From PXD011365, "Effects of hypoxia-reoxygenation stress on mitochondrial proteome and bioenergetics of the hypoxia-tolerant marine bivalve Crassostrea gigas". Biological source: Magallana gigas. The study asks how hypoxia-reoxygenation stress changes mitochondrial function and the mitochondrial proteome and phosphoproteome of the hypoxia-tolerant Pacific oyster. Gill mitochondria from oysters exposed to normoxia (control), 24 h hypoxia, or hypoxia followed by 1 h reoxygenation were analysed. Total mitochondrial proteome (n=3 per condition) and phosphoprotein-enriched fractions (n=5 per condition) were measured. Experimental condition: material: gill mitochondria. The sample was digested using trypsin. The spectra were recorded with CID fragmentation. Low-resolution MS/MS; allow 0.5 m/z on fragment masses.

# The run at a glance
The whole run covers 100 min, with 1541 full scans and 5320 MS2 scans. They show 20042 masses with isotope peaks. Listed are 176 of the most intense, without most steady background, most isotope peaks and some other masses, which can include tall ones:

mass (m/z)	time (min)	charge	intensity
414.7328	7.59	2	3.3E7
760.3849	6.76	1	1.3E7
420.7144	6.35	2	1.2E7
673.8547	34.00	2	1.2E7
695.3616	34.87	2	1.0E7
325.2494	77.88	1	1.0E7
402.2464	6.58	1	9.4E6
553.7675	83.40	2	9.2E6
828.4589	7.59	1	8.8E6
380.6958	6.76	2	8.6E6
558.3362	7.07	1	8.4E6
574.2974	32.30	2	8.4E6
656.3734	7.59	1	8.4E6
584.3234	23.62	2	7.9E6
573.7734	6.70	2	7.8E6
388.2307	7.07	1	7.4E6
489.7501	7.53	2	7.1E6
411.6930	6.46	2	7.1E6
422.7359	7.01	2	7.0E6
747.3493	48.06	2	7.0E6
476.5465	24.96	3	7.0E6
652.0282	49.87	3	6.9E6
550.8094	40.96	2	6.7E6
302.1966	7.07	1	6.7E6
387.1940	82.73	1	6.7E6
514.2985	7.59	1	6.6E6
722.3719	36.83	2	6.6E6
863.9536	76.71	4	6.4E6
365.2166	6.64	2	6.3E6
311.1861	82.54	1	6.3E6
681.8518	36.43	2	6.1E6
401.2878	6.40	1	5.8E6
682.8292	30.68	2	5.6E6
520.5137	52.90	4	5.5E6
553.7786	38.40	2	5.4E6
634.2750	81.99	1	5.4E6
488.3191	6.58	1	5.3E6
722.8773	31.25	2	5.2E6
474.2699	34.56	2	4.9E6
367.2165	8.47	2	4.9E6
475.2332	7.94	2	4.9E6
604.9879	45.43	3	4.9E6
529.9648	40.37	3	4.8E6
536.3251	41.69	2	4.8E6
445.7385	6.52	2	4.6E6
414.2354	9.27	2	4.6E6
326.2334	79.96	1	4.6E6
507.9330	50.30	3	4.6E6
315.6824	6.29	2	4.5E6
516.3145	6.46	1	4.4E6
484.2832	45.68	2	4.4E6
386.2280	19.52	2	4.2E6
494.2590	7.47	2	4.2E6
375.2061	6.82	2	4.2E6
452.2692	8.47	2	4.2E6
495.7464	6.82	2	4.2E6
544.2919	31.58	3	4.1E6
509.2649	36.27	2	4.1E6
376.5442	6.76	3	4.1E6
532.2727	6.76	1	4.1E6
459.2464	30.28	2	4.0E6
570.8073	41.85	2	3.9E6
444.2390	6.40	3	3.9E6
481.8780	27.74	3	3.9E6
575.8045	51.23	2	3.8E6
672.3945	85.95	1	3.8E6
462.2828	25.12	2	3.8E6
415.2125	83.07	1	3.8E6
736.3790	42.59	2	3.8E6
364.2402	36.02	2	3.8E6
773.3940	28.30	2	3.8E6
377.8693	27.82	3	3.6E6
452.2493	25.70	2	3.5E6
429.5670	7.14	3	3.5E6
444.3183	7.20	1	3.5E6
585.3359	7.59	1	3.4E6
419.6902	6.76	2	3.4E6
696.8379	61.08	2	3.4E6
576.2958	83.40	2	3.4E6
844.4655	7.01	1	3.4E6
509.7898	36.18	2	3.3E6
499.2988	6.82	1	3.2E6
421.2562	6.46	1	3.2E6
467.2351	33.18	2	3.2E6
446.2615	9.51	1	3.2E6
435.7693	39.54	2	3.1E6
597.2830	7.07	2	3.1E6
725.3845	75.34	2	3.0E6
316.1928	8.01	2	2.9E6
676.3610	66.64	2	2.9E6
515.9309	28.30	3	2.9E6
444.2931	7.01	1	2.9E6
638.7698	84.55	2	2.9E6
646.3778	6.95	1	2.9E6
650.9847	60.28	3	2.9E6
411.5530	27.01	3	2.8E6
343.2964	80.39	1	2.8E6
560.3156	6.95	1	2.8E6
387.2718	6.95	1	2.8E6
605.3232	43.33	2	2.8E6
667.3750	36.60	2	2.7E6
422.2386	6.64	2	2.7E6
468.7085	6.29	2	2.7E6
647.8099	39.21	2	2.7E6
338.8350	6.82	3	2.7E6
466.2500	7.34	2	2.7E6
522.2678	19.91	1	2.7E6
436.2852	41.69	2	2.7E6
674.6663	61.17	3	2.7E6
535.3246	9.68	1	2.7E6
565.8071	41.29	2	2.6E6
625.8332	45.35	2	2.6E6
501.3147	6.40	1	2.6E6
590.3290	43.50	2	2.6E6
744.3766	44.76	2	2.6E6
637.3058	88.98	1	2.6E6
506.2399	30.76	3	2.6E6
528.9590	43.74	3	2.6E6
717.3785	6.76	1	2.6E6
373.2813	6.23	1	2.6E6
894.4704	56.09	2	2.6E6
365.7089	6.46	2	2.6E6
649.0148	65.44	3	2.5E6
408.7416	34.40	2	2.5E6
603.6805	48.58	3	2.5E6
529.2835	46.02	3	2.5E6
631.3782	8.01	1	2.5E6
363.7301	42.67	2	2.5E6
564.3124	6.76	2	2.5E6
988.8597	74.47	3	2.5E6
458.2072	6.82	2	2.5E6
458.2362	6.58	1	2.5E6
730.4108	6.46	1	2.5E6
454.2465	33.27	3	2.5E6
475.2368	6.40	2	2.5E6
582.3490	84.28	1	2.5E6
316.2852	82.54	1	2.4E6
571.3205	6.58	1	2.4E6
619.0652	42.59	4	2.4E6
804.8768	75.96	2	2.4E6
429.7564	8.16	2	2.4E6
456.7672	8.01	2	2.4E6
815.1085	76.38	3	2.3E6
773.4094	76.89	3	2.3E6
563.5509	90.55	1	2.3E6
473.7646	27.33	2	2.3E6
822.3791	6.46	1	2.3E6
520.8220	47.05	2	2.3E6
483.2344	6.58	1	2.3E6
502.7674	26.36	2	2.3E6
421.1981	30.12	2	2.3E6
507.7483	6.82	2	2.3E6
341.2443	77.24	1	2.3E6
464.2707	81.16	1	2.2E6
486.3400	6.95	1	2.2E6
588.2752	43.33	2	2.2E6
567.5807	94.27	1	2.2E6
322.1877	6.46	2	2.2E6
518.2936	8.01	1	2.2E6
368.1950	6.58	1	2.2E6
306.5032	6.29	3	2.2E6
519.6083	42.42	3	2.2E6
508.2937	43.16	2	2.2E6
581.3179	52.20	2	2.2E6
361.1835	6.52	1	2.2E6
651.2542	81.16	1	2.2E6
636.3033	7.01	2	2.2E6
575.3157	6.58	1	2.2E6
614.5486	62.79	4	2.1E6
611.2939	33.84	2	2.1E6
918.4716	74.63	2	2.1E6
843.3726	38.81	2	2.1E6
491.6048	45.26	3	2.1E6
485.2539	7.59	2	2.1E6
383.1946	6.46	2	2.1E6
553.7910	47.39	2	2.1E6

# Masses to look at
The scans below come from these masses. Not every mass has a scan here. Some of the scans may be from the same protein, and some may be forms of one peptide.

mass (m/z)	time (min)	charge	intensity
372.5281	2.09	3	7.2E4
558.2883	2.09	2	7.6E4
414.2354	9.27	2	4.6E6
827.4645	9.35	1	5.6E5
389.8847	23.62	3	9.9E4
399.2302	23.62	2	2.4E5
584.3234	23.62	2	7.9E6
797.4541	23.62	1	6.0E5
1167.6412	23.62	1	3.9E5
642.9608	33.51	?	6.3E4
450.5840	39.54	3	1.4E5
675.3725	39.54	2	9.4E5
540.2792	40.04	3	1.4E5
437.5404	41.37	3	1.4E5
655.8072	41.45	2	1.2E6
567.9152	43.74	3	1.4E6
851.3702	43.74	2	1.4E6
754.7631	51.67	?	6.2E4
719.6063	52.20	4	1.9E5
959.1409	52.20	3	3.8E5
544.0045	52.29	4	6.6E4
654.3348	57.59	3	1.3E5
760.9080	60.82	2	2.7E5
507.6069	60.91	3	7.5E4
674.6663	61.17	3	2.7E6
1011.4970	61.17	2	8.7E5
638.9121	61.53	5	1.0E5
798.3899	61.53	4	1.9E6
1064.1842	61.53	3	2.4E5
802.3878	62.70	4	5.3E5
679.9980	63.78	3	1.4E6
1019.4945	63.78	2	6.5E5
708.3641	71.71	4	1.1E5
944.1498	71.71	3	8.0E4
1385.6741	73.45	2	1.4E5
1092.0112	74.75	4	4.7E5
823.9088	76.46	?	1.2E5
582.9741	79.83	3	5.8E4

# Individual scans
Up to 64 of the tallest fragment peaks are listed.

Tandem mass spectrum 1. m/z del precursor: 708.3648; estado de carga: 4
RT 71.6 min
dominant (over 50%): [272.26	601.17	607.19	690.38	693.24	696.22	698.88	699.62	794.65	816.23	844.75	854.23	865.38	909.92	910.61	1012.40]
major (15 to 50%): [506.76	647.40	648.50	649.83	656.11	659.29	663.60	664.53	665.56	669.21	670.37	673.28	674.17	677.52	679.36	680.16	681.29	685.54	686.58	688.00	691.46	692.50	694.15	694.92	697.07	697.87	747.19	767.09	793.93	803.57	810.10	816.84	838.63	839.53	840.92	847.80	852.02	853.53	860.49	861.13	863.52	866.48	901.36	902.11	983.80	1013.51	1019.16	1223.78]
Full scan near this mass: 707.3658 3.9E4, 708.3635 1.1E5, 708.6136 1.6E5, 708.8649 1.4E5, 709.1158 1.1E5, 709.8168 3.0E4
Fragment matches:
272.26: y2 +PR
647.40: y5 +DM(+15.99)I
865.38: y7 +AM(+15.99)
1012.40: y8 +F
863.52: y22+++
681.29: b6
747.19: b13++
803.57: b14++ +L
860.49: b15++ +N
909.92: b16++ +V
983.80: b17++ +F
1019.16: b18++ +A
1223.78: b21++ +M(+15.99)DM(+15.99)
794.65: y6 or b14-H2O++
866.48: y7 13C
1013.51: y8 13C
Rank 1: QNPELVKQLAEQNLNVFAM(+15.99)DM(+15.99)IPR
Certainty: very strong, 99%
Source protein: NAD(P) transhydrogenase, mitochondrial (CGI_10012611, K1QU53, Magallana gigas)

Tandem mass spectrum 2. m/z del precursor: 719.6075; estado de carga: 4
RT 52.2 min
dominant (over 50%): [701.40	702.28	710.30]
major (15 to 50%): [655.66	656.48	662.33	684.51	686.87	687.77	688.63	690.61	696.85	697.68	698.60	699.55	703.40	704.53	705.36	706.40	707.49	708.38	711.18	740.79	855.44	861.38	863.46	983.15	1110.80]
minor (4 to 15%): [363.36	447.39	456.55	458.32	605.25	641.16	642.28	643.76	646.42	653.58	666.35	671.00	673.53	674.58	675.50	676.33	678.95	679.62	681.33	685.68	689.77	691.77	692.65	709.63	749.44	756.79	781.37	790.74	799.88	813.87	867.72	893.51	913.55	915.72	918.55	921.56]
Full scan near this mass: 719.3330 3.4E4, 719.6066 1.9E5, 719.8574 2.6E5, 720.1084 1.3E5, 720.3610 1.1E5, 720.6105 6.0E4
Fragment matches:
656.48: y6
918.55: b17++
983.15: b18++ +E
1110.80: b21++ +PAS
893.51: y9-H2O or a8
921.56: y18++ or b8
Rank 1: YIEEGSNQITAISKGDEEPASPEAARL
Certainty: strong, 90%
Source protein: Choline transporter-like protein 1 (A0A8W8L2E3, Magallana gigas)

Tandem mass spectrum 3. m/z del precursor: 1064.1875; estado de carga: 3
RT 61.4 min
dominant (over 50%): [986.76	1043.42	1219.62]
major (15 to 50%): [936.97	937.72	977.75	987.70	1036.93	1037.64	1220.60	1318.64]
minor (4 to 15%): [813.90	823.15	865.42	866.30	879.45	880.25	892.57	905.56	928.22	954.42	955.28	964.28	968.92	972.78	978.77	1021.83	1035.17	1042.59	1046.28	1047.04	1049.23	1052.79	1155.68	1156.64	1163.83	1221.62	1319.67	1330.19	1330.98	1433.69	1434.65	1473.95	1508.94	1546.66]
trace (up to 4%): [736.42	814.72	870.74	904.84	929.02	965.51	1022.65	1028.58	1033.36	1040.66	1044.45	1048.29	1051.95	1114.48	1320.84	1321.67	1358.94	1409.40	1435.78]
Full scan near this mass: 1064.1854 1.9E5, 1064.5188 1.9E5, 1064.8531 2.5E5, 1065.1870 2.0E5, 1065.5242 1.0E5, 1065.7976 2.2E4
Fragment matches:
736.42: y6
865.42: y7 +E
1219.62: y11
1318.64: y12 +V
1433.69: y13 +D
1546.66: y14 +I
1036.93: y19++
1330.19: y24++
905.56: b9
823.15: b16++
879.45: b17++ +I
936.97: b18++ +D
986.76: b19++ +V
1508.94: b29++
977.75: b19-H2O++
866.30: y7 13C
1220.60: y11 13C
1319.67: y12 13C
1434.65: y13 13C
Rank 1: STGTGKPM(+15.99)EITGTHTEIDVPSAVEM(+15.99)ITEAR
Certainty: strong, 90%
Source protein: NAD(P) transhydrogenase, mitochondrial (CGI_10012611, K1QU53, Magallana gigas)

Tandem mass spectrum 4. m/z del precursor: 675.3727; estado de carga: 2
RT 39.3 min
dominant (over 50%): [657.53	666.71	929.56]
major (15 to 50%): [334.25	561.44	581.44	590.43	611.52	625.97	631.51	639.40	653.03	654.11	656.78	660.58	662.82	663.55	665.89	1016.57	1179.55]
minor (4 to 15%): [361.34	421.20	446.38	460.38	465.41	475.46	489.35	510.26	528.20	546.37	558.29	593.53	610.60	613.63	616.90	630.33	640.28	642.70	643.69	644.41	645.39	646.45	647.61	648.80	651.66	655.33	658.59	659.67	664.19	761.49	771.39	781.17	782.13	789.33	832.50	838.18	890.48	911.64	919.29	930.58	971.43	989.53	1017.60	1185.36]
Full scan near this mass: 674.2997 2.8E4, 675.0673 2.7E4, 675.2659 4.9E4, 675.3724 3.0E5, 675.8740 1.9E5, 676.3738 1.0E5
Fragment matches:
361.34: y3 +LTK
460.38: y4 +V
561.44: y5 +T
660.58: y6 +V
761.49: y7 +T
832.50: y8 +A
929.56: y9 +P
465.41: y9++
1016.57: y10 +S
1179.55: y11 +M(+31.99)
590.43: y11++
625.97: y12++ +A
334.25: b3 +VAM(+31.99)
421.20: b4 +S
789.33: b8
890.48: b9 +T
989.53: b10 +V
911.64: y9-H2O
771.39: b8-H2O
971.43: b10-H2O
666.71: p-H2O++
930.58: y9 13C
1017.60: y10 13C
Rank 1: VAM(+31.99)SPATVTVLTK
Certainty: strong, 90%
Source protein: NAD(P) transhydrogenase, mitochondrial (CGI_10012611, K1QU53, Magallana gigas)

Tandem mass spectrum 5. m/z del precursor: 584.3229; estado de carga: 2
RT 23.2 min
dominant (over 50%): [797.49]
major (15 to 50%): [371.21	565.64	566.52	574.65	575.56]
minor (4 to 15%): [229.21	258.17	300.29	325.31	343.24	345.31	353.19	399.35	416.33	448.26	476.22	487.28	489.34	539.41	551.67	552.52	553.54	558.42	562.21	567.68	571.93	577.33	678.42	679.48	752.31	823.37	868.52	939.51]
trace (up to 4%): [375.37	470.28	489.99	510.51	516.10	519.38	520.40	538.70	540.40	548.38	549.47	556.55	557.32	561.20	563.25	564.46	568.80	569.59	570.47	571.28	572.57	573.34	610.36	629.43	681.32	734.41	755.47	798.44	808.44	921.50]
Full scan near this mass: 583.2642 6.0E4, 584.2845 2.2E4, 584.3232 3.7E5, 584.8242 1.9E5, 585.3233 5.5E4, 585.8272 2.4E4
Fragment matches:
345.31: y3 +PTK
416.33: y4 +A
487.28: y5 +A
558.42: y6 +A
629.43: y7 +A
797.49: y9 +PA
868.52: y10 +A
939.51: y11 +A
229.21: b2 +LD
300.29: b3 +A
371.21: b4 +A
539.41: b6 +PA
610.36: b7 +A
681.32: b8 +A
752.31: b9 +A
823.37: b10 +A
921.50: y11-H2O
353.19: b4-H2O
734.41: b9-H2O
343.24: a4
399.35: y9++ or y4-NH3
798.44: y9 13C
Rank 1: LDAAPAAAAAPTK
Certainty: very strong, 99%
Source protein: NAD(P) transhydrogenase, mitochondrial (CGI_10012611, K1QU53, Magallana gigas)

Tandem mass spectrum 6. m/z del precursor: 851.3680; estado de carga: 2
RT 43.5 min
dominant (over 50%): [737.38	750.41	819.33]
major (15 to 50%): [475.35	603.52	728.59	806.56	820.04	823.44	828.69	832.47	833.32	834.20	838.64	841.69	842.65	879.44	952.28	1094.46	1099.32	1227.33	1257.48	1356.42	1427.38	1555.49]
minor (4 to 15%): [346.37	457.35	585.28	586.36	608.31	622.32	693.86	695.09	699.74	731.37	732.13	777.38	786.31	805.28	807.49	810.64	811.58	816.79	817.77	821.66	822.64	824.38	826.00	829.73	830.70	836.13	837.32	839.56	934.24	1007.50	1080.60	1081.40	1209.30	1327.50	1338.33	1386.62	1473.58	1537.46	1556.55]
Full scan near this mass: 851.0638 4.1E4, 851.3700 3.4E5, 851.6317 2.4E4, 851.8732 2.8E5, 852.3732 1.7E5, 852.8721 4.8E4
Fragment matches:
346.37: y3 +AQK
475.35: y4 +E
603.52: y5 +Q
750.41: y6 +F
879.44: y7 +E
1007.50: y8 +Q
1094.46: y9 +S
1257.48: y10 +M(+31.99)
1386.62: y11 +E
693.86: y11++
1473.58: y12 +S
737.38: y12++
608.31: b5
695.09: b6 +S
823.44: b7 +Q
952.28: b8 +E
1099.32: b9 +F
1227.33: b10 +Q
1356.42: b11 +E
1427.38: b12 +A
1555.49: b13 +Q
457.35: y4-H2O
585.28: y5-H2O
586.36: y5-NH3
805.28: b7-H2O
934.24: b8-H2O
1081.40: b9-H2O
1209.30: b10-H2O
1338.33: b11-H2O
1537.46: b13-H2O
824.38: b7 13C
1556.55: b13 13C
Rank 1: DISEM(+31.99)SQEFQEAQK
Certainty: strong, 90%
Source protein: NAD(P) transhydrogenase, mitochondrial (CGI_10012611, K1QU53, Magallana gigas)

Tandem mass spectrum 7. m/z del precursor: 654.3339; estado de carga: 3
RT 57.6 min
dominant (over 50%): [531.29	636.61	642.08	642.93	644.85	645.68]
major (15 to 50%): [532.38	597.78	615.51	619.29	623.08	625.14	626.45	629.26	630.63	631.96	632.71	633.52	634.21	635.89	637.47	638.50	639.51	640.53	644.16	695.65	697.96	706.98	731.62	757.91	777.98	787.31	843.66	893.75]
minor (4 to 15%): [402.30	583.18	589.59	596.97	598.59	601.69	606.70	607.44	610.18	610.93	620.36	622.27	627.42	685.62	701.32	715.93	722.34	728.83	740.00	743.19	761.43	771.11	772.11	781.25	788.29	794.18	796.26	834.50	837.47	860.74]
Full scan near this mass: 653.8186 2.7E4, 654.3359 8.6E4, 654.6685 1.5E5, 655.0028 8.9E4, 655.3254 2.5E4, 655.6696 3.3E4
Fragment matches:
402.30: y3 +NIR
531.29: y4 +E
695.65: y13++
715.93: b14++
837.47: b16++ +EN
706.98: b14-H2O++
532.38: y4 13C
Rank 1: EALEEAGKTATESIENIR
Certainty: very strong, 99%
Source protein: Multidrug resistance protein 1 (A0A8W8MIK6, Magallana gigas)

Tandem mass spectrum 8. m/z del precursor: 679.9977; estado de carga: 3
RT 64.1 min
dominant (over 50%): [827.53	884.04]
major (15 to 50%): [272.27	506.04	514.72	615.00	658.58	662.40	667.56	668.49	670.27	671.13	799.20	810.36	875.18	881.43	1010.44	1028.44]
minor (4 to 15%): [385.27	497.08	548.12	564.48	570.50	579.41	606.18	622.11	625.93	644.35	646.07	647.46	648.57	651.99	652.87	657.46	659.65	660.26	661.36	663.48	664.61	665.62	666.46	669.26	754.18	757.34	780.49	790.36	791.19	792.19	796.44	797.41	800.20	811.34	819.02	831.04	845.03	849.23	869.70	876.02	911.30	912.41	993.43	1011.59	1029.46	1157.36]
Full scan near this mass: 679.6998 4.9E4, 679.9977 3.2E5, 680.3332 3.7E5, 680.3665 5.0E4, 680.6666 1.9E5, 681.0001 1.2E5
Against scan 1, this peptide measures about 792.46 Da lighter. Shared peaks include scan 1's y2 and y5. Moved by the same mass, divided by the ion's charge: scan 1's b21++ to 827.53 (b14++ here).
Fragment matches:
272.27: y2 +PR
385.27: y3 +I
647.46: y5 +DM(+15.99)
810.36: y6 +M(+31.99)
881.43: y7 +A
1028.44: y8 +F
514.72: y8++
564.48: y9++ +V
799.20: y13++
911.30: b8
579.41: b10++ +VF
615.00: b11++ +A
754.18: b13++ +M(+31.99)D
827.53: b14++ +M(+15.99)
884.04: b15++ +I
780.49: b7-NH3
875.18: b15-H2O++
506.04: b9++ or y8-H2O++
570.50: b5 or b10-H2O++
1010.44: b9 or y8-H2O
811.34: y6 13C
912.41: b8 13C
1029.46: y8 13C
Rank 1: QLAEQNLNVFAM(+31.99)DM(+15.99)IPR
Certainty: strong, 90%
Source protein: NAD(P) transhydrogenase, mitochondrial (CGI_10012611, K1QU53, Magallana gigas)

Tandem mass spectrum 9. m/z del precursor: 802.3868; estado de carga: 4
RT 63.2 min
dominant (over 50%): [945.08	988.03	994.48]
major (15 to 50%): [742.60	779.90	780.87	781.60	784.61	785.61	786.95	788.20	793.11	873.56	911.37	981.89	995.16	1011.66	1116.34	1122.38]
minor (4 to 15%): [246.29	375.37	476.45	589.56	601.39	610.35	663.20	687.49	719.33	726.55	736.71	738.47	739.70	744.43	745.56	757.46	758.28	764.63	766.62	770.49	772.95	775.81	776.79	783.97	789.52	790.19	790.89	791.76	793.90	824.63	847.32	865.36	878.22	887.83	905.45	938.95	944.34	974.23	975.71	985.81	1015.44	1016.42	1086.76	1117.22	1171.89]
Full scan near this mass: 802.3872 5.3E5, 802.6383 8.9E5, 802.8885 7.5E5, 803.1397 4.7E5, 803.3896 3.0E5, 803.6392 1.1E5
Fragment matches:
375.37: y3 +EAR
476.45: y4 +T
865.36: y7 +EM(+15.99)I
610.35: y11++
766.62: b15++
945.08: b18++ +EID
994.48: b19++ +V
1086.76: b21++ +PS
1171.89: b23++ +AV
781.60: b23+++
824.63: b24+++ +E
873.56: b25+++ +M(+15.99)
911.37: b26+++ +I
1011.66: b29+++ +TEA
847.32: y7-H2O
988.03: y27+++ or b28+++
1122.38: y10 or b22++
Rank 1: STGTGKPM(+31.99)EITGTHTEIDVPSAVEM(+15.99)ITEAR
Certainty: very weak, 35%
Source protein: NAD(P) transhydrogenase, mitochondrial (CGI_10012611, K1QU53, Magallana gigas), if the peptide is right

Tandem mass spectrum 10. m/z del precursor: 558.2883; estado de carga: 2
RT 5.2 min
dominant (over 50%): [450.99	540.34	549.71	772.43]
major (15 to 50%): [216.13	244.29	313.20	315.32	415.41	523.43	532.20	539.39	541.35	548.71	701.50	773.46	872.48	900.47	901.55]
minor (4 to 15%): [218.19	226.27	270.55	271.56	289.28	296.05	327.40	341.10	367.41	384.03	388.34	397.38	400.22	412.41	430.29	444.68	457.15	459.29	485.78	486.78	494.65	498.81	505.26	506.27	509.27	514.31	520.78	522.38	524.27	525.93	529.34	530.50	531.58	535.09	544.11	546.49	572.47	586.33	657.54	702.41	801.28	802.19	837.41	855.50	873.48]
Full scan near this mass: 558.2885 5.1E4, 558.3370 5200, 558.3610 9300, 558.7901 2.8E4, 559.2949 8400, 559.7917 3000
Fragment matches:
244.29: y2 +PK
315.32: y3 +A
572.47: y5 +QE
701.50: y6 +E
772.43: y7 +A
900.47: y8 +K
450.99: y8++
216.13: b2 +SQ
415.41: b4 +KA
872.48: b8
226.27: y2-H2O
327.40: b3-NH3
397.38: b4-H2O
855.50: b8-NH3
549.71: p-H2O++
702.41: y6 13C
773.46: y7 13C
873.48: b8 13C
901.55: y8 13C
Rank 1: SQKAEQEAPK
Certainty: very strong, 99%
Source protein: NAD(P) transhydrogenase, mitochondrial (CGI_10012611, K1QU53, Magallana gigas)

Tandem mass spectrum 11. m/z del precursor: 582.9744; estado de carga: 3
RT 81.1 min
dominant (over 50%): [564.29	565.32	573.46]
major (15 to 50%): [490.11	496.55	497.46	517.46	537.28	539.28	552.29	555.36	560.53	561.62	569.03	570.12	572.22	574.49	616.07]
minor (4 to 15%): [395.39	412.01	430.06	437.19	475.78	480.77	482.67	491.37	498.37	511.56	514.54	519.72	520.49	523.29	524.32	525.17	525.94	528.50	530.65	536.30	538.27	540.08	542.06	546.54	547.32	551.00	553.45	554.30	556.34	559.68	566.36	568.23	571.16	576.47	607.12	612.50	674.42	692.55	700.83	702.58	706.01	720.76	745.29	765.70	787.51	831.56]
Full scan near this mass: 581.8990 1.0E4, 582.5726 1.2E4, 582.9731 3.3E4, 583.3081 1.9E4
Fragment matches:
517.46: y5
831.56: y8 +ENA
480.77: y9++ +E
537.28: y10++ +I
674.42: b6
787.51: b7 +I
523.29: b9++ +EE
616.07: b11++ +NA
700.83: b13++ +GL
Rank 1: KGFNINIEENAGLEAK
Certainty: very strong, 99%
Source protein: NAD(P) transhydrogenase, mitochondrial (CGI_10012611, K1QU53, Magallana gigas)

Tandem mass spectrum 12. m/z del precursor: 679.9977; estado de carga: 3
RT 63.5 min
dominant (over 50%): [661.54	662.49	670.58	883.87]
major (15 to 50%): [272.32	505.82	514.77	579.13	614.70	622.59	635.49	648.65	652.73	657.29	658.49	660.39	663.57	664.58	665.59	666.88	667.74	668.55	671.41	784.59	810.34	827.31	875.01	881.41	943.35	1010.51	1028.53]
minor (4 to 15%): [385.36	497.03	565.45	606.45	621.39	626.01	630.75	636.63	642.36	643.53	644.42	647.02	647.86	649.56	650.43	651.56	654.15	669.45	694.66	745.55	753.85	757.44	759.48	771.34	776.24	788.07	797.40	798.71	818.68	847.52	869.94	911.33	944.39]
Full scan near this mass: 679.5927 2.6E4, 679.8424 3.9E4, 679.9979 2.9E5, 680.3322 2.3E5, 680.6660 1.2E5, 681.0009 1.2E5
Same precursor as scan 8. A modification may sit on another residue here, which would move the fragments between the two sites. Recurring here: scan 8's b14++, b15++, y2, y3, y6, y7, y8 and y8++.
Fragment matches:
272.32: y2 +PR
385.36: y3 +I
810.34: y6 +M(+15.99)DM(+31.99)
881.41: y7 +A
1028.53: y8 +F
514.77: y8++
621.39: y10++ +NV
797.40: b7
1010.51: b9 +NV
827.31: b14++
883.87: b15++ +I
505.82: b9++ or y8-H2O++
Rank 1: QLAEQNLNVFAM(+15.99)DM(+31.99)IPR
Certainty: strong, 90%
Source protein: NAD(P) transhydrogenase, mitochondrial (CGI_10012611, K1QU53, Magallana gigas)

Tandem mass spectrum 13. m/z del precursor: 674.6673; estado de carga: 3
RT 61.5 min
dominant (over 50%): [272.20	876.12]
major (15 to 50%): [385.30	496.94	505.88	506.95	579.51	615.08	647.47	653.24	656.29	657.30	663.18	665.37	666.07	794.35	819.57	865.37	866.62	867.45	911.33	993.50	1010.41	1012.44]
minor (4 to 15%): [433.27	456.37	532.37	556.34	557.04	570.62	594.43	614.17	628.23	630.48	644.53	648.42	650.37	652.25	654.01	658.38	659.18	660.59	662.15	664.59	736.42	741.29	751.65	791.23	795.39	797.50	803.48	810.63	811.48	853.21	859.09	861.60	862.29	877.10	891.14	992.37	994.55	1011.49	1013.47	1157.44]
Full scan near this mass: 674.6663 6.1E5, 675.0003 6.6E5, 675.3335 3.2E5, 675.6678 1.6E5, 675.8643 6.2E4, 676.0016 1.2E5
Relative to scan 8, the neutral mass is about 15.99 Da lighter. Recurring here: that scan's b8, b10++, b11++, y2 and y3. Moved by the same mass, divided by the ion's charge: that scan's b14++ to 819.57, b15++ to 876.12, y6 to 794.35, y7 to 865.37, y8 to 1012.44.
Fragment matches:
272.20: y2 +PR
385.30: y3 +I
532.37: y4 +M(+15.99)
794.35: y6 +M(+15.99)D
865.37: y7 +A
433.27: y7++
1012.44: y8 +F
506.95: y8++
556.34: y9++ +V
791.23: y13++
891.14: y15++ +AE
797.50: b7
911.33: b8 +N
456.37: b8++
1010.41: b9 +V
505.88: b9++
579.51: b10++ +F
615.08: b11++ +A
819.57: b14++ +M(+15.99)DM(+15.99)
876.12: b15++ +I
993.50: b9-NH3
496.94: b9-H2O++
656.29: a6
795.39: y6 13C
994.55: b9-NH3 13C
1011.49: b9 13C
1013.47: y8 13C
Rank 1: QLAEQNLNVFAM(+15.99)DM(+15.99)IPR
Certainty: very strong, 99%
Source protein: NAD(P) transhydrogenase, mitochondrial (CGI_10012611, K1QU53, Magallana gigas)

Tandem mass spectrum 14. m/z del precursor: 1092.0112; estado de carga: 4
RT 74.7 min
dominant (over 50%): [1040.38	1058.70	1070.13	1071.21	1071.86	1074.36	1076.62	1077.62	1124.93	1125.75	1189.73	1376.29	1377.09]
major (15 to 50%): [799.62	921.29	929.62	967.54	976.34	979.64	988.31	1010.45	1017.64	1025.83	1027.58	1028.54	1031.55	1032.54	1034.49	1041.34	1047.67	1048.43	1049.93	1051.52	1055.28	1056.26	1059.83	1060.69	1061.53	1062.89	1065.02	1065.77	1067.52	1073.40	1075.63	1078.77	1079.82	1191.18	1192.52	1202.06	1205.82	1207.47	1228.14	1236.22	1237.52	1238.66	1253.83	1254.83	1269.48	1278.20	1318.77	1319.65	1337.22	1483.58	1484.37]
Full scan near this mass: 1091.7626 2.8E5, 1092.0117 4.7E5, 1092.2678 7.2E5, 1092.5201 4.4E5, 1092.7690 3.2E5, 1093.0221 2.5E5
Fragment matches:
979.64: y8
1205.82: y10 +LI
1125.75: y19++
1254.83: y21++ +EE
1377.09: y23++ +DE
1483.58: y25++ +DV
929.62: b17++
1058.70: b19++ +EE
1207.47: b22++ or y31-H2O+++
Rank 1: GGVYHTLVTNQTQDVDEEEGLQDDEEEELIAEFIQ(+0.98)DKK
Certainty: weak, 40%
Close rivals: GGVYHTLVTN(+0.98)QTQDVDEEEGLQDDEEEELIAEFIQDKK, very weak, 20%; GGVYHTLVTNQTQDVDEEEGLQDDEEEELIAEFIQDKK picked at isotope +1, very weak, 15%
Source protein: Multidrug resistance protein 1 (A0A8W8MIK6, Magallana gigas), if the peptide is right

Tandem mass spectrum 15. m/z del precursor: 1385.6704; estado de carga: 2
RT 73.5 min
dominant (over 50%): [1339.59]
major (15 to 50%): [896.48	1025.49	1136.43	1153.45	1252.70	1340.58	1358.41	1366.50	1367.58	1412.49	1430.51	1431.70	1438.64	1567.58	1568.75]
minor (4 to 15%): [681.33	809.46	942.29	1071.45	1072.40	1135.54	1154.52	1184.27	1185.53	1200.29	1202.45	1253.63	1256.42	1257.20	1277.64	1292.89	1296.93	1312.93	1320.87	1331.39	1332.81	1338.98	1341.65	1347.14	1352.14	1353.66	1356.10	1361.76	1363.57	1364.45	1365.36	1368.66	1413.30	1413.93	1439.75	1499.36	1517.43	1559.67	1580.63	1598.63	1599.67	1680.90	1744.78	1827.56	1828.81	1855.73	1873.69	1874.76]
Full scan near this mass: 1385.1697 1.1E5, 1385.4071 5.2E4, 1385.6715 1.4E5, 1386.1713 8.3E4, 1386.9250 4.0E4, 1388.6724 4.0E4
Fragment matches:
681.33: y7
809.46: y9 +GA
896.48: y10 +S
1025.49: y11 +E
1153.45: y12 +Q
1252.70: y13 +V
1339.59: y14 +S
1438.64: y15 +V
1567.58: y16 +E
1680.90: y17 +L
1200.29: y24++
1320.87: y26++ +QI
942.29: b9
1202.45: b11 +FL
1331.39: b12 +E
1430.51: b13 +V
1744.78: b16 +SVQ
1873.69: b17 +E
1136.43: y12-NH3
1071.45: b10-H2O
1185.53: b11-NH3
1855.73: b17-H2O
1135.54: y23++ or y12-H2O
1154.52: y12 13C
1253.63: y13 13C
1340.58: y14 13C
1431.70: b13 13C
1439.75: y15 13C
1568.75: y16 13C
1874.76: b17 13C
Rank 1: EQIESLGGQFLEVSVQESGAGEGGYAK picked at isotope +1
Certainty: very strong, 99%
Source protein: NAD(P) transhydrogenase, mitochondrial (CGI_10012611, K1QU53, Magallana gigas)

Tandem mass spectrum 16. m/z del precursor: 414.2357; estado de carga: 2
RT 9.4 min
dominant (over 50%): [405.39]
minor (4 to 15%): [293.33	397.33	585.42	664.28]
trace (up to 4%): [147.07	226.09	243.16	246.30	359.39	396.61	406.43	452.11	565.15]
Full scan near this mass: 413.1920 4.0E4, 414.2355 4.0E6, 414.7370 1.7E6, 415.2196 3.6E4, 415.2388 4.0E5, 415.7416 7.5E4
Fragment matches:
147.07: y1 +K
246.30: y2 +V
359.39: y3 +L
585.42: y5 +PE
293.33: y5++
243.16: b2 +QN
226.09: b2-NH3
452.11: b4-NH3
565.15: b5-NH3
664.28: b6-NH3
405.39: p-H2O++
Rank 1: QNPELVK
Certainty: very strong, 99%
Source protein: NAD(P) transhydrogenase, mitochondrial (CGI_10012611, K1QU53, Magallana gigas)

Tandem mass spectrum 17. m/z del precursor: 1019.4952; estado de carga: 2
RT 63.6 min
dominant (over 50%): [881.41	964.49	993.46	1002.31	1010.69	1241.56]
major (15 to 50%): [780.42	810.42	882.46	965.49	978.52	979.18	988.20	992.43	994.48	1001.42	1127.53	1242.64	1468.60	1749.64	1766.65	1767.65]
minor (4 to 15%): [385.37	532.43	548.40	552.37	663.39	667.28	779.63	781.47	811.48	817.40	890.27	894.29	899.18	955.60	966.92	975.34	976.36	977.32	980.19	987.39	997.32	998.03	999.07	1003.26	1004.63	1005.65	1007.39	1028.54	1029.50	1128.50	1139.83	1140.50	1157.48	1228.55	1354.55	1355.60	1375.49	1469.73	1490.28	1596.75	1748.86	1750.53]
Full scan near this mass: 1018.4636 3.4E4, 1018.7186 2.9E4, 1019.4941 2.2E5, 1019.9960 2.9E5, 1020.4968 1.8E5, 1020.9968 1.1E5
Same neutral mass as scan 8, in a different charge state and at about the same time. A modification may sit on another residue here, which would move the fragments between the two sites. Shared peaks include scan 8's y3, y6, y7 and y8.
Fragment matches:
385.37: y3 +IPR
548.40: y4 +M(+31.99)
663.39: y5 +D
810.42: y6 +M(+15.99)
881.41: y7 +A
1028.54: y8 +F
1127.53: y9 +V
1241.56: y10 +N
1354.55: y11 +L
1468.60: y12 +N
1596.75: y13 +Q
899.18: y15++ +AE
955.60: y16++ +L
1157.48: b10
1228.55: b11 +A
1375.49: b12 +M(+15.99)
1766.65: b15 +DM(+31.99)I
552.37: b5-H2O
667.28: b6-NH3
779.63: b7-H2O
780.42: b7-NH3
894.29: b8-NH3
992.43: b9-H2O
993.46: b9-NH3
1139.83: b10-H2O
1140.50: b10-NH3
1748.86: b15-H2O
1749.64: b15-NH3
1010.69: p-H2O++
781.47: b7-NH3 13C
811.48: y6 13C
882.46: y7 13C
994.48: b9-NH3 13C
1029.50: y8 13C
1128.50: y9 13C
1242.64: y10 13C
1355.60: y11 13C
1469.73: y12 13C
1750.53: b15-NH3 13C
1767.65: b15 13C
Rank 1: QLAEQNLNVFAM(+15.99)DM(+31.99)IPR
Certainty: strong, 90%
Source protein: NAD(P) transhydrogenase, mitochondrial (CGI_10012611, K1QU53, Magallana gigas)

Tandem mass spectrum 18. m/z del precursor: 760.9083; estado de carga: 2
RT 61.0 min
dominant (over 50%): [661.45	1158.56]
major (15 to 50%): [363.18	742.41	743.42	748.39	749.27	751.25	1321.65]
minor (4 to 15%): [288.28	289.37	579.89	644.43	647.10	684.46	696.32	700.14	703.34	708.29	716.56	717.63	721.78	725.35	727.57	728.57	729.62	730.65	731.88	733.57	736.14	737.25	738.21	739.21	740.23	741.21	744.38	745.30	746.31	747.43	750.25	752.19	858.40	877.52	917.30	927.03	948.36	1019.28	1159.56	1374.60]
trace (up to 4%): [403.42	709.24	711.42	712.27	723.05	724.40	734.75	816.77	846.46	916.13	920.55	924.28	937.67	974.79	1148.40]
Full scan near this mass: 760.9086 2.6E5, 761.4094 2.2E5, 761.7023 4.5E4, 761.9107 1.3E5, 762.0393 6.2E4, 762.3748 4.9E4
Fragment matches:
748.39: y6
877.52: y7 +E
948.36: y8 +A
1158.56: y10 +PI
579.89: y10++
1321.65: y11 +Y
661.45: y11++
725.35: y12++ +Q
363.18: b3 +AQY
644.43: b6 +PIA
1148.40: b10
1374.60: b12 +LL
716.56: y12-H2O++
745.30: a7
1159.56: y10 13C
Rank 1: AQYPIAEM(+15.99)VELLK
Certainty: very strong, 99%
Source protein: NAD(P) transhydrogenase, mitochondrial (CGI_10012611, K1QU53, Magallana gigas)

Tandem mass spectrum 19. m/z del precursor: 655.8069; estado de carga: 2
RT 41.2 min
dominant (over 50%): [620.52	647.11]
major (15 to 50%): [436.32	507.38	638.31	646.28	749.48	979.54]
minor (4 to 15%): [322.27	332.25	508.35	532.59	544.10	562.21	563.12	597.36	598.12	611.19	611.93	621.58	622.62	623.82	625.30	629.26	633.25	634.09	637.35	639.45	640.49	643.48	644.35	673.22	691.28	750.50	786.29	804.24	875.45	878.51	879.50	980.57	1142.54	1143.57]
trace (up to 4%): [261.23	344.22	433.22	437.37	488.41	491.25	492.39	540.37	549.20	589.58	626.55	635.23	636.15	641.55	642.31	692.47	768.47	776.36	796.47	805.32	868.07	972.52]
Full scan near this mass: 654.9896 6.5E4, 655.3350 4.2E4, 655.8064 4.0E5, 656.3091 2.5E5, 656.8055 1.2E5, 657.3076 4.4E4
Fragment matches:
322.27: y2 +FR
436.32: y3 +N
507.38: y4 +A
749.48: y6 +EI
878.51: y7 +E
979.54: y8 +T
1142.54: y9 +M(+31.99)
332.25: b3 +APM(+31.99)
433.22: b4 +T
562.21: b5 +E
691.28: b6 +E
875.45: b8 +IA
673.22: b6-H2O
972.52: b9-NH3
620.52: y5 or y10++
647.11: p-H2O++
437.37: y3 13C
508.35: y4 13C
563.12: b5 13C
692.47: b6 13C
750.50: y6 13C
879.50: y7 13C
980.57: y8 13C
1143.57: y9 13C
Rank 1: APM(+31.99)TEEIANFR
Certainty: strong, 90%
Source protein: NAD(P) transhydrogenase, mitochondrial (CGI_10012611, K1QU53, Magallana gigas)

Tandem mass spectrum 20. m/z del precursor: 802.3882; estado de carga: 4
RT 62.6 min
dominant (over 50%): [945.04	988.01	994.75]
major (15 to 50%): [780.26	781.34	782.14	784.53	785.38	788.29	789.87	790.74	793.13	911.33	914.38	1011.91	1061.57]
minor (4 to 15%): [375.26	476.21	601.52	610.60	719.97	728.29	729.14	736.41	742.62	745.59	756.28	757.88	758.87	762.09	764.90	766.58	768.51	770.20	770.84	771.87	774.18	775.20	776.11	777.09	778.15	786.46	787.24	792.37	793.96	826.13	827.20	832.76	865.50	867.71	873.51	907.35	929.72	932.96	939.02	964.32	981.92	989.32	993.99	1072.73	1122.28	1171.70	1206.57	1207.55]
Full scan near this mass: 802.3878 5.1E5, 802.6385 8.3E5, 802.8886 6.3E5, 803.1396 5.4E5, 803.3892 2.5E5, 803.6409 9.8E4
Fragment matches:
375.26: y3 +EAR
476.21: y4 +T
736.41: y6 +M(+15.99)I
865.50: y7 +E
964.32: y8 +V
610.60: y11++ +PSA
792.37: b8
766.58: b15++
994.75: b19++
1122.28: b22++ +PSA
1171.70: b23++ +V
911.33: b26+++ +EM(+15.99)I
774.18: y14++ or b8-H2O
945.04: b18++ or b27+++
988.01: y27+++ or b28+++
Rank 1: STGTGKPM(+31.99)EITGTHTEIDVPSAVEM(+15.99)ITEAR
Certainty: very weak, 35%
Source protein: NAD(P) transhydrogenase, mitochondrial (CGI_10012611, K1QU53, Magallana gigas), if the peptide is right

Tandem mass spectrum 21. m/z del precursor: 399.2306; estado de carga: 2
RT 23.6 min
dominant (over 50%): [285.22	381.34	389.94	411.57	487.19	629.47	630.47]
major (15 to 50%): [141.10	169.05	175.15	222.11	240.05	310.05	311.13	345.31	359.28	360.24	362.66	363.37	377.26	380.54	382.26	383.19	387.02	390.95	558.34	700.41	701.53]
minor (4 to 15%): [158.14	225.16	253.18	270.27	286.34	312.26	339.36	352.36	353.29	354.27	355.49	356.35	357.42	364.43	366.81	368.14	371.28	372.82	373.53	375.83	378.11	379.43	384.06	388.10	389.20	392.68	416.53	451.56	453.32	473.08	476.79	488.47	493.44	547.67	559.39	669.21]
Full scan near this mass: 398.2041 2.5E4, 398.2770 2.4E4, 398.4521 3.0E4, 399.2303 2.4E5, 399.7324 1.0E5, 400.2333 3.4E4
Against scan 5, this peptide measures about 370.18 Da lighter. The two peak together, so the shorter may have broken off the longer in the ion source. Recurring here: scan 5's y3, y5, y6 and y7. Moved by the same mass: that scan's b6 to 169.05 (b2 here), b7 to 240.05 (b3 here), b10 to 453.32 (b6 here).
Fragment matches:
345.31: y3 +PTK
487.19: y5 +AA
558.34: y6 +A
629.47: y7 +A
700.41: y8 +A
169.05: b2 +PA
240.05: b3 +A
453.32: b6 +AAA
222.11: b3-H2O
141.10: a2
389.94: p-H2O++
559.39: y6 13C
Rank 1: PAAAAAPTK
Certainty: very strong, 99%
Source protein: NAD(P) transhydrogenase, mitochondrial (CGI_10012611, K1QU53, Magallana gigas)

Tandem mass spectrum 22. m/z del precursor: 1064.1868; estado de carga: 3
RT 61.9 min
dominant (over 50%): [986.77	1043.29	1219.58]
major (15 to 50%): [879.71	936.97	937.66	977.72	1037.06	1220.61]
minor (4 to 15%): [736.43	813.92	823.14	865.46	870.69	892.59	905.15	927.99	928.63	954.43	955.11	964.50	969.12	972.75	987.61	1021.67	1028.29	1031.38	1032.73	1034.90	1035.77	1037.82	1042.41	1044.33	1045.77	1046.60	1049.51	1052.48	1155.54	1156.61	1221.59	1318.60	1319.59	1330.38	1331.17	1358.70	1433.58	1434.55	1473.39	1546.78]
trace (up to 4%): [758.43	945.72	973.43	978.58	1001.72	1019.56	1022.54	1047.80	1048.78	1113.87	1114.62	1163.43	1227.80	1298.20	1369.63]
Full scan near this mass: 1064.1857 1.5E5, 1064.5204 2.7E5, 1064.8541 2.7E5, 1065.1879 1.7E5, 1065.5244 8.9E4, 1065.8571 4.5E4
Same precursor as scan 3. The peaks in common include that scan's b19++, y6, y7, y11, y12, y13, y14 and y24++.
Fragment matches:
736.43: y6
865.46: y7 +E
964.50: y8 +V
1219.58: y11 +PSA
1318.60: y12 +V
1433.58: y13 +D
1546.78: y14 +I
1330.38: y24++
823.14: b16++
879.71: b17++ +I
936.97: b18++ +D
986.77: b19++ +V
1220.61: y11 13C
1319.59: y12 13C
1434.55: y13 13C
Rank 1: STGTGKPM(+15.99)EITGTHTEIDVPSAVEM(+15.99)ITEAR
Certainty: strong, 90%
Source protein: NAD(P) transhydrogenase, mitochondrial (CGI_10012611, K1QU53, Magallana gigas)

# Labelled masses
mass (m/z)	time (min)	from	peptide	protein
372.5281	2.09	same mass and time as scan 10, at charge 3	SQKAEQEAPK	NAD(P) transhydrogenase, mitochondrial (K1QU53)
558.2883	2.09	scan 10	SQKAEQEAPK	NAD(P) transhydrogenase, mitochondrial (K1QU53)
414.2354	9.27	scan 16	QNPELVK	NAD(P) transhydrogenase, mitochondrial (K1QU53)
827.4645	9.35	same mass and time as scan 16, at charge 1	QNPELVK	NAD(P) transhydrogenase, mitochondrial (K1QU53)
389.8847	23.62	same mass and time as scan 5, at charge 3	LDAAPAAAAAPTK	NAD(P) transhydrogenase, mitochondrial (K1QU53)
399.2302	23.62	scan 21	PAAAAAPTK	NAD(P) transhydrogenase, mitochondrial (K1QU53)
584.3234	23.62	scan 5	LDAAPAAAAAPTK	NAD(P) transhydrogenase, mitochondrial (K1QU53)
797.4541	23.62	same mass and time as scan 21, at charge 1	PAAAAAPTK	NAD(P) transhydrogenase, mitochondrial (K1QU53)
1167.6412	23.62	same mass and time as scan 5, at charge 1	LDAAPAAAAAPTK	NAD(P) transhydrogenase, mitochondrial (K1QU53)
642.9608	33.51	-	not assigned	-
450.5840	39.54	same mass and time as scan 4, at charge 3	VAM(+31.99)SPATVTVLTK	NAD(P) transhydrogenase, mitochondrial (K1QU53)
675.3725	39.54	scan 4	VAM(+31.99)SPATVTVLTK	NAD(P) transhydrogenase, mitochondrial (K1QU53)
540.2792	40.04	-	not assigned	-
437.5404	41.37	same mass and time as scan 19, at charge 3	APM(+31.99)TEEIANFR	NAD(P) transhydrogenase, mitochondrial (K1QU53)
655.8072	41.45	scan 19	APM(+31.99)TEEIANFR	NAD(P) transhydrogenase, mitochondrial (K1QU53)
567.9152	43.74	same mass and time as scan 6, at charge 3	DISEM(+31.99)SQEFQEAQK	NAD(P) transhydrogenase, mitochondrial (K1QU53)
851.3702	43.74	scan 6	DISEM(+31.99)SQEFQEAQK	NAD(P) transhydrogenase, mitochondrial (K1QU53)
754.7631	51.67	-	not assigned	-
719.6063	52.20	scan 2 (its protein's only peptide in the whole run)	YIEEGSNQITAISKGDEEPASPEAARL	Choline transporter-like protein 1 (A0A8W8L2E3) (rests on one peptide)
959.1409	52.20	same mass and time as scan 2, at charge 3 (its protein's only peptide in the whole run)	YIEEGSNQITAISKGDEEPASPEAARL	Choline transporter-like protein 1 (A0A8W8L2E3) (rests on one peptide)
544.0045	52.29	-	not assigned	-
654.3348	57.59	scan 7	EALEEAGKTATESIENIR	Multidrug resistance protein 1 (A0A8W8MIK6)
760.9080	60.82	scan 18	AQYPIAEM(+15.99)VELLK	NAD(P) transhydrogenase, mitochondrial (K1QU53)
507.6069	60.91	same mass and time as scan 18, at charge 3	AQYPIAEM(+15.99)VELLK	NAD(P) transhydrogenase, mitochondrial (K1QU53)
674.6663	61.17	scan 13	QLAEQNLNVFAM(+15.99)DM(+15.99)IPR	NAD(P) transhydrogenase, mitochondrial (K1QU53)
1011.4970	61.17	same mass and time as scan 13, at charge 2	QLAEQNLNVFAM(+15.99)DM(+15.99)IPR	NAD(P) transhydrogenase, mitochondrial (K1QU53)
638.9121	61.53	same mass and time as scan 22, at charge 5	STGTGKPM(+15.99)EITGTHTEIDVPSAVEM(+15.99)ITEAR	NAD(P) transhydrogenase, mitochondrial (K1QU53)
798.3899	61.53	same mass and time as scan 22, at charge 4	STGTGKPM(+15.99)EITGTHTEIDVPSAVEM(+15.99)ITEAR	NAD(P) transhydrogenase, mitochondrial (K1QU53)
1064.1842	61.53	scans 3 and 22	STGTGKPM(+15.99)EITGTHTEIDVPSAVEM(+15.99)ITEAR	NAD(P) transhydrogenase, mitochondrial (K1QU53)
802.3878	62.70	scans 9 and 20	STGTGKPM(+31.99)EITGTHTEIDVPSAVEM(+15.99)ITEAR (only a guess)	NAD(P) transhydrogenase, mitochondrial (K1QU53), if the peptide is right
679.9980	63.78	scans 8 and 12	QLAEQNLNVFAM(+31.99)DM(+15.99)IPR	NAD(P) transhydrogenase, mitochondrial (K1QU53)
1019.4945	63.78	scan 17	QLAEQNLNVFAM(+15.99)DM(+31.99)IPR	NAD(P) transhydrogenase, mitochondrial (K1QU53)
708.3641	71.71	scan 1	QNPELVKQLAEQNLNVFAM(+15.99)DM(+15.99)IPR	NAD(P) transhydrogenase, mitochondrial (K1QU53)
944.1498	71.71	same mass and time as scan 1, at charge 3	QNPELVKQLAEQNLNVFAM(+15.99)DM(+15.99)IPR	NAD(P) transhydrogenase, mitochondrial (K1QU53)
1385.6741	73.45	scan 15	EQIESLGGQFLEVSVQESGAGEGGYAK picked at isotope +1	NAD(P) transhydrogenase, mitochondrial (K1QU53)
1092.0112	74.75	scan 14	GGVYHTLVTNQTQDVDEEEGLQDDEEEELIAEFIQ(+0.98)DKK (only a guess)	Multidrug resistance protein 1 (A0A8W8MIK6), if the peptide is right
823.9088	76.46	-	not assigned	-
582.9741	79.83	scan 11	KGFNINIEENAGLEAK	NAD(P) transhydrogenase, mitochondrial (K1QU53)

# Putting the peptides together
- Scans 1, 3, 4, 5, 6, 8, 10, 11, 12, 13, 15, 16, 17, 18, 19, 21 and 22: 13 peptides of NAD(P) transhydrogenase, mitochondrial (CGI_10012611, K1QU53, Magallana gigas). These scans cover residues 37-46, 68-96, 126-136, 149-172, 454-494, 627-639, 1078-1107 and 1122-1134 of its 1269 residues. Scans 9 and 20 may belong here too.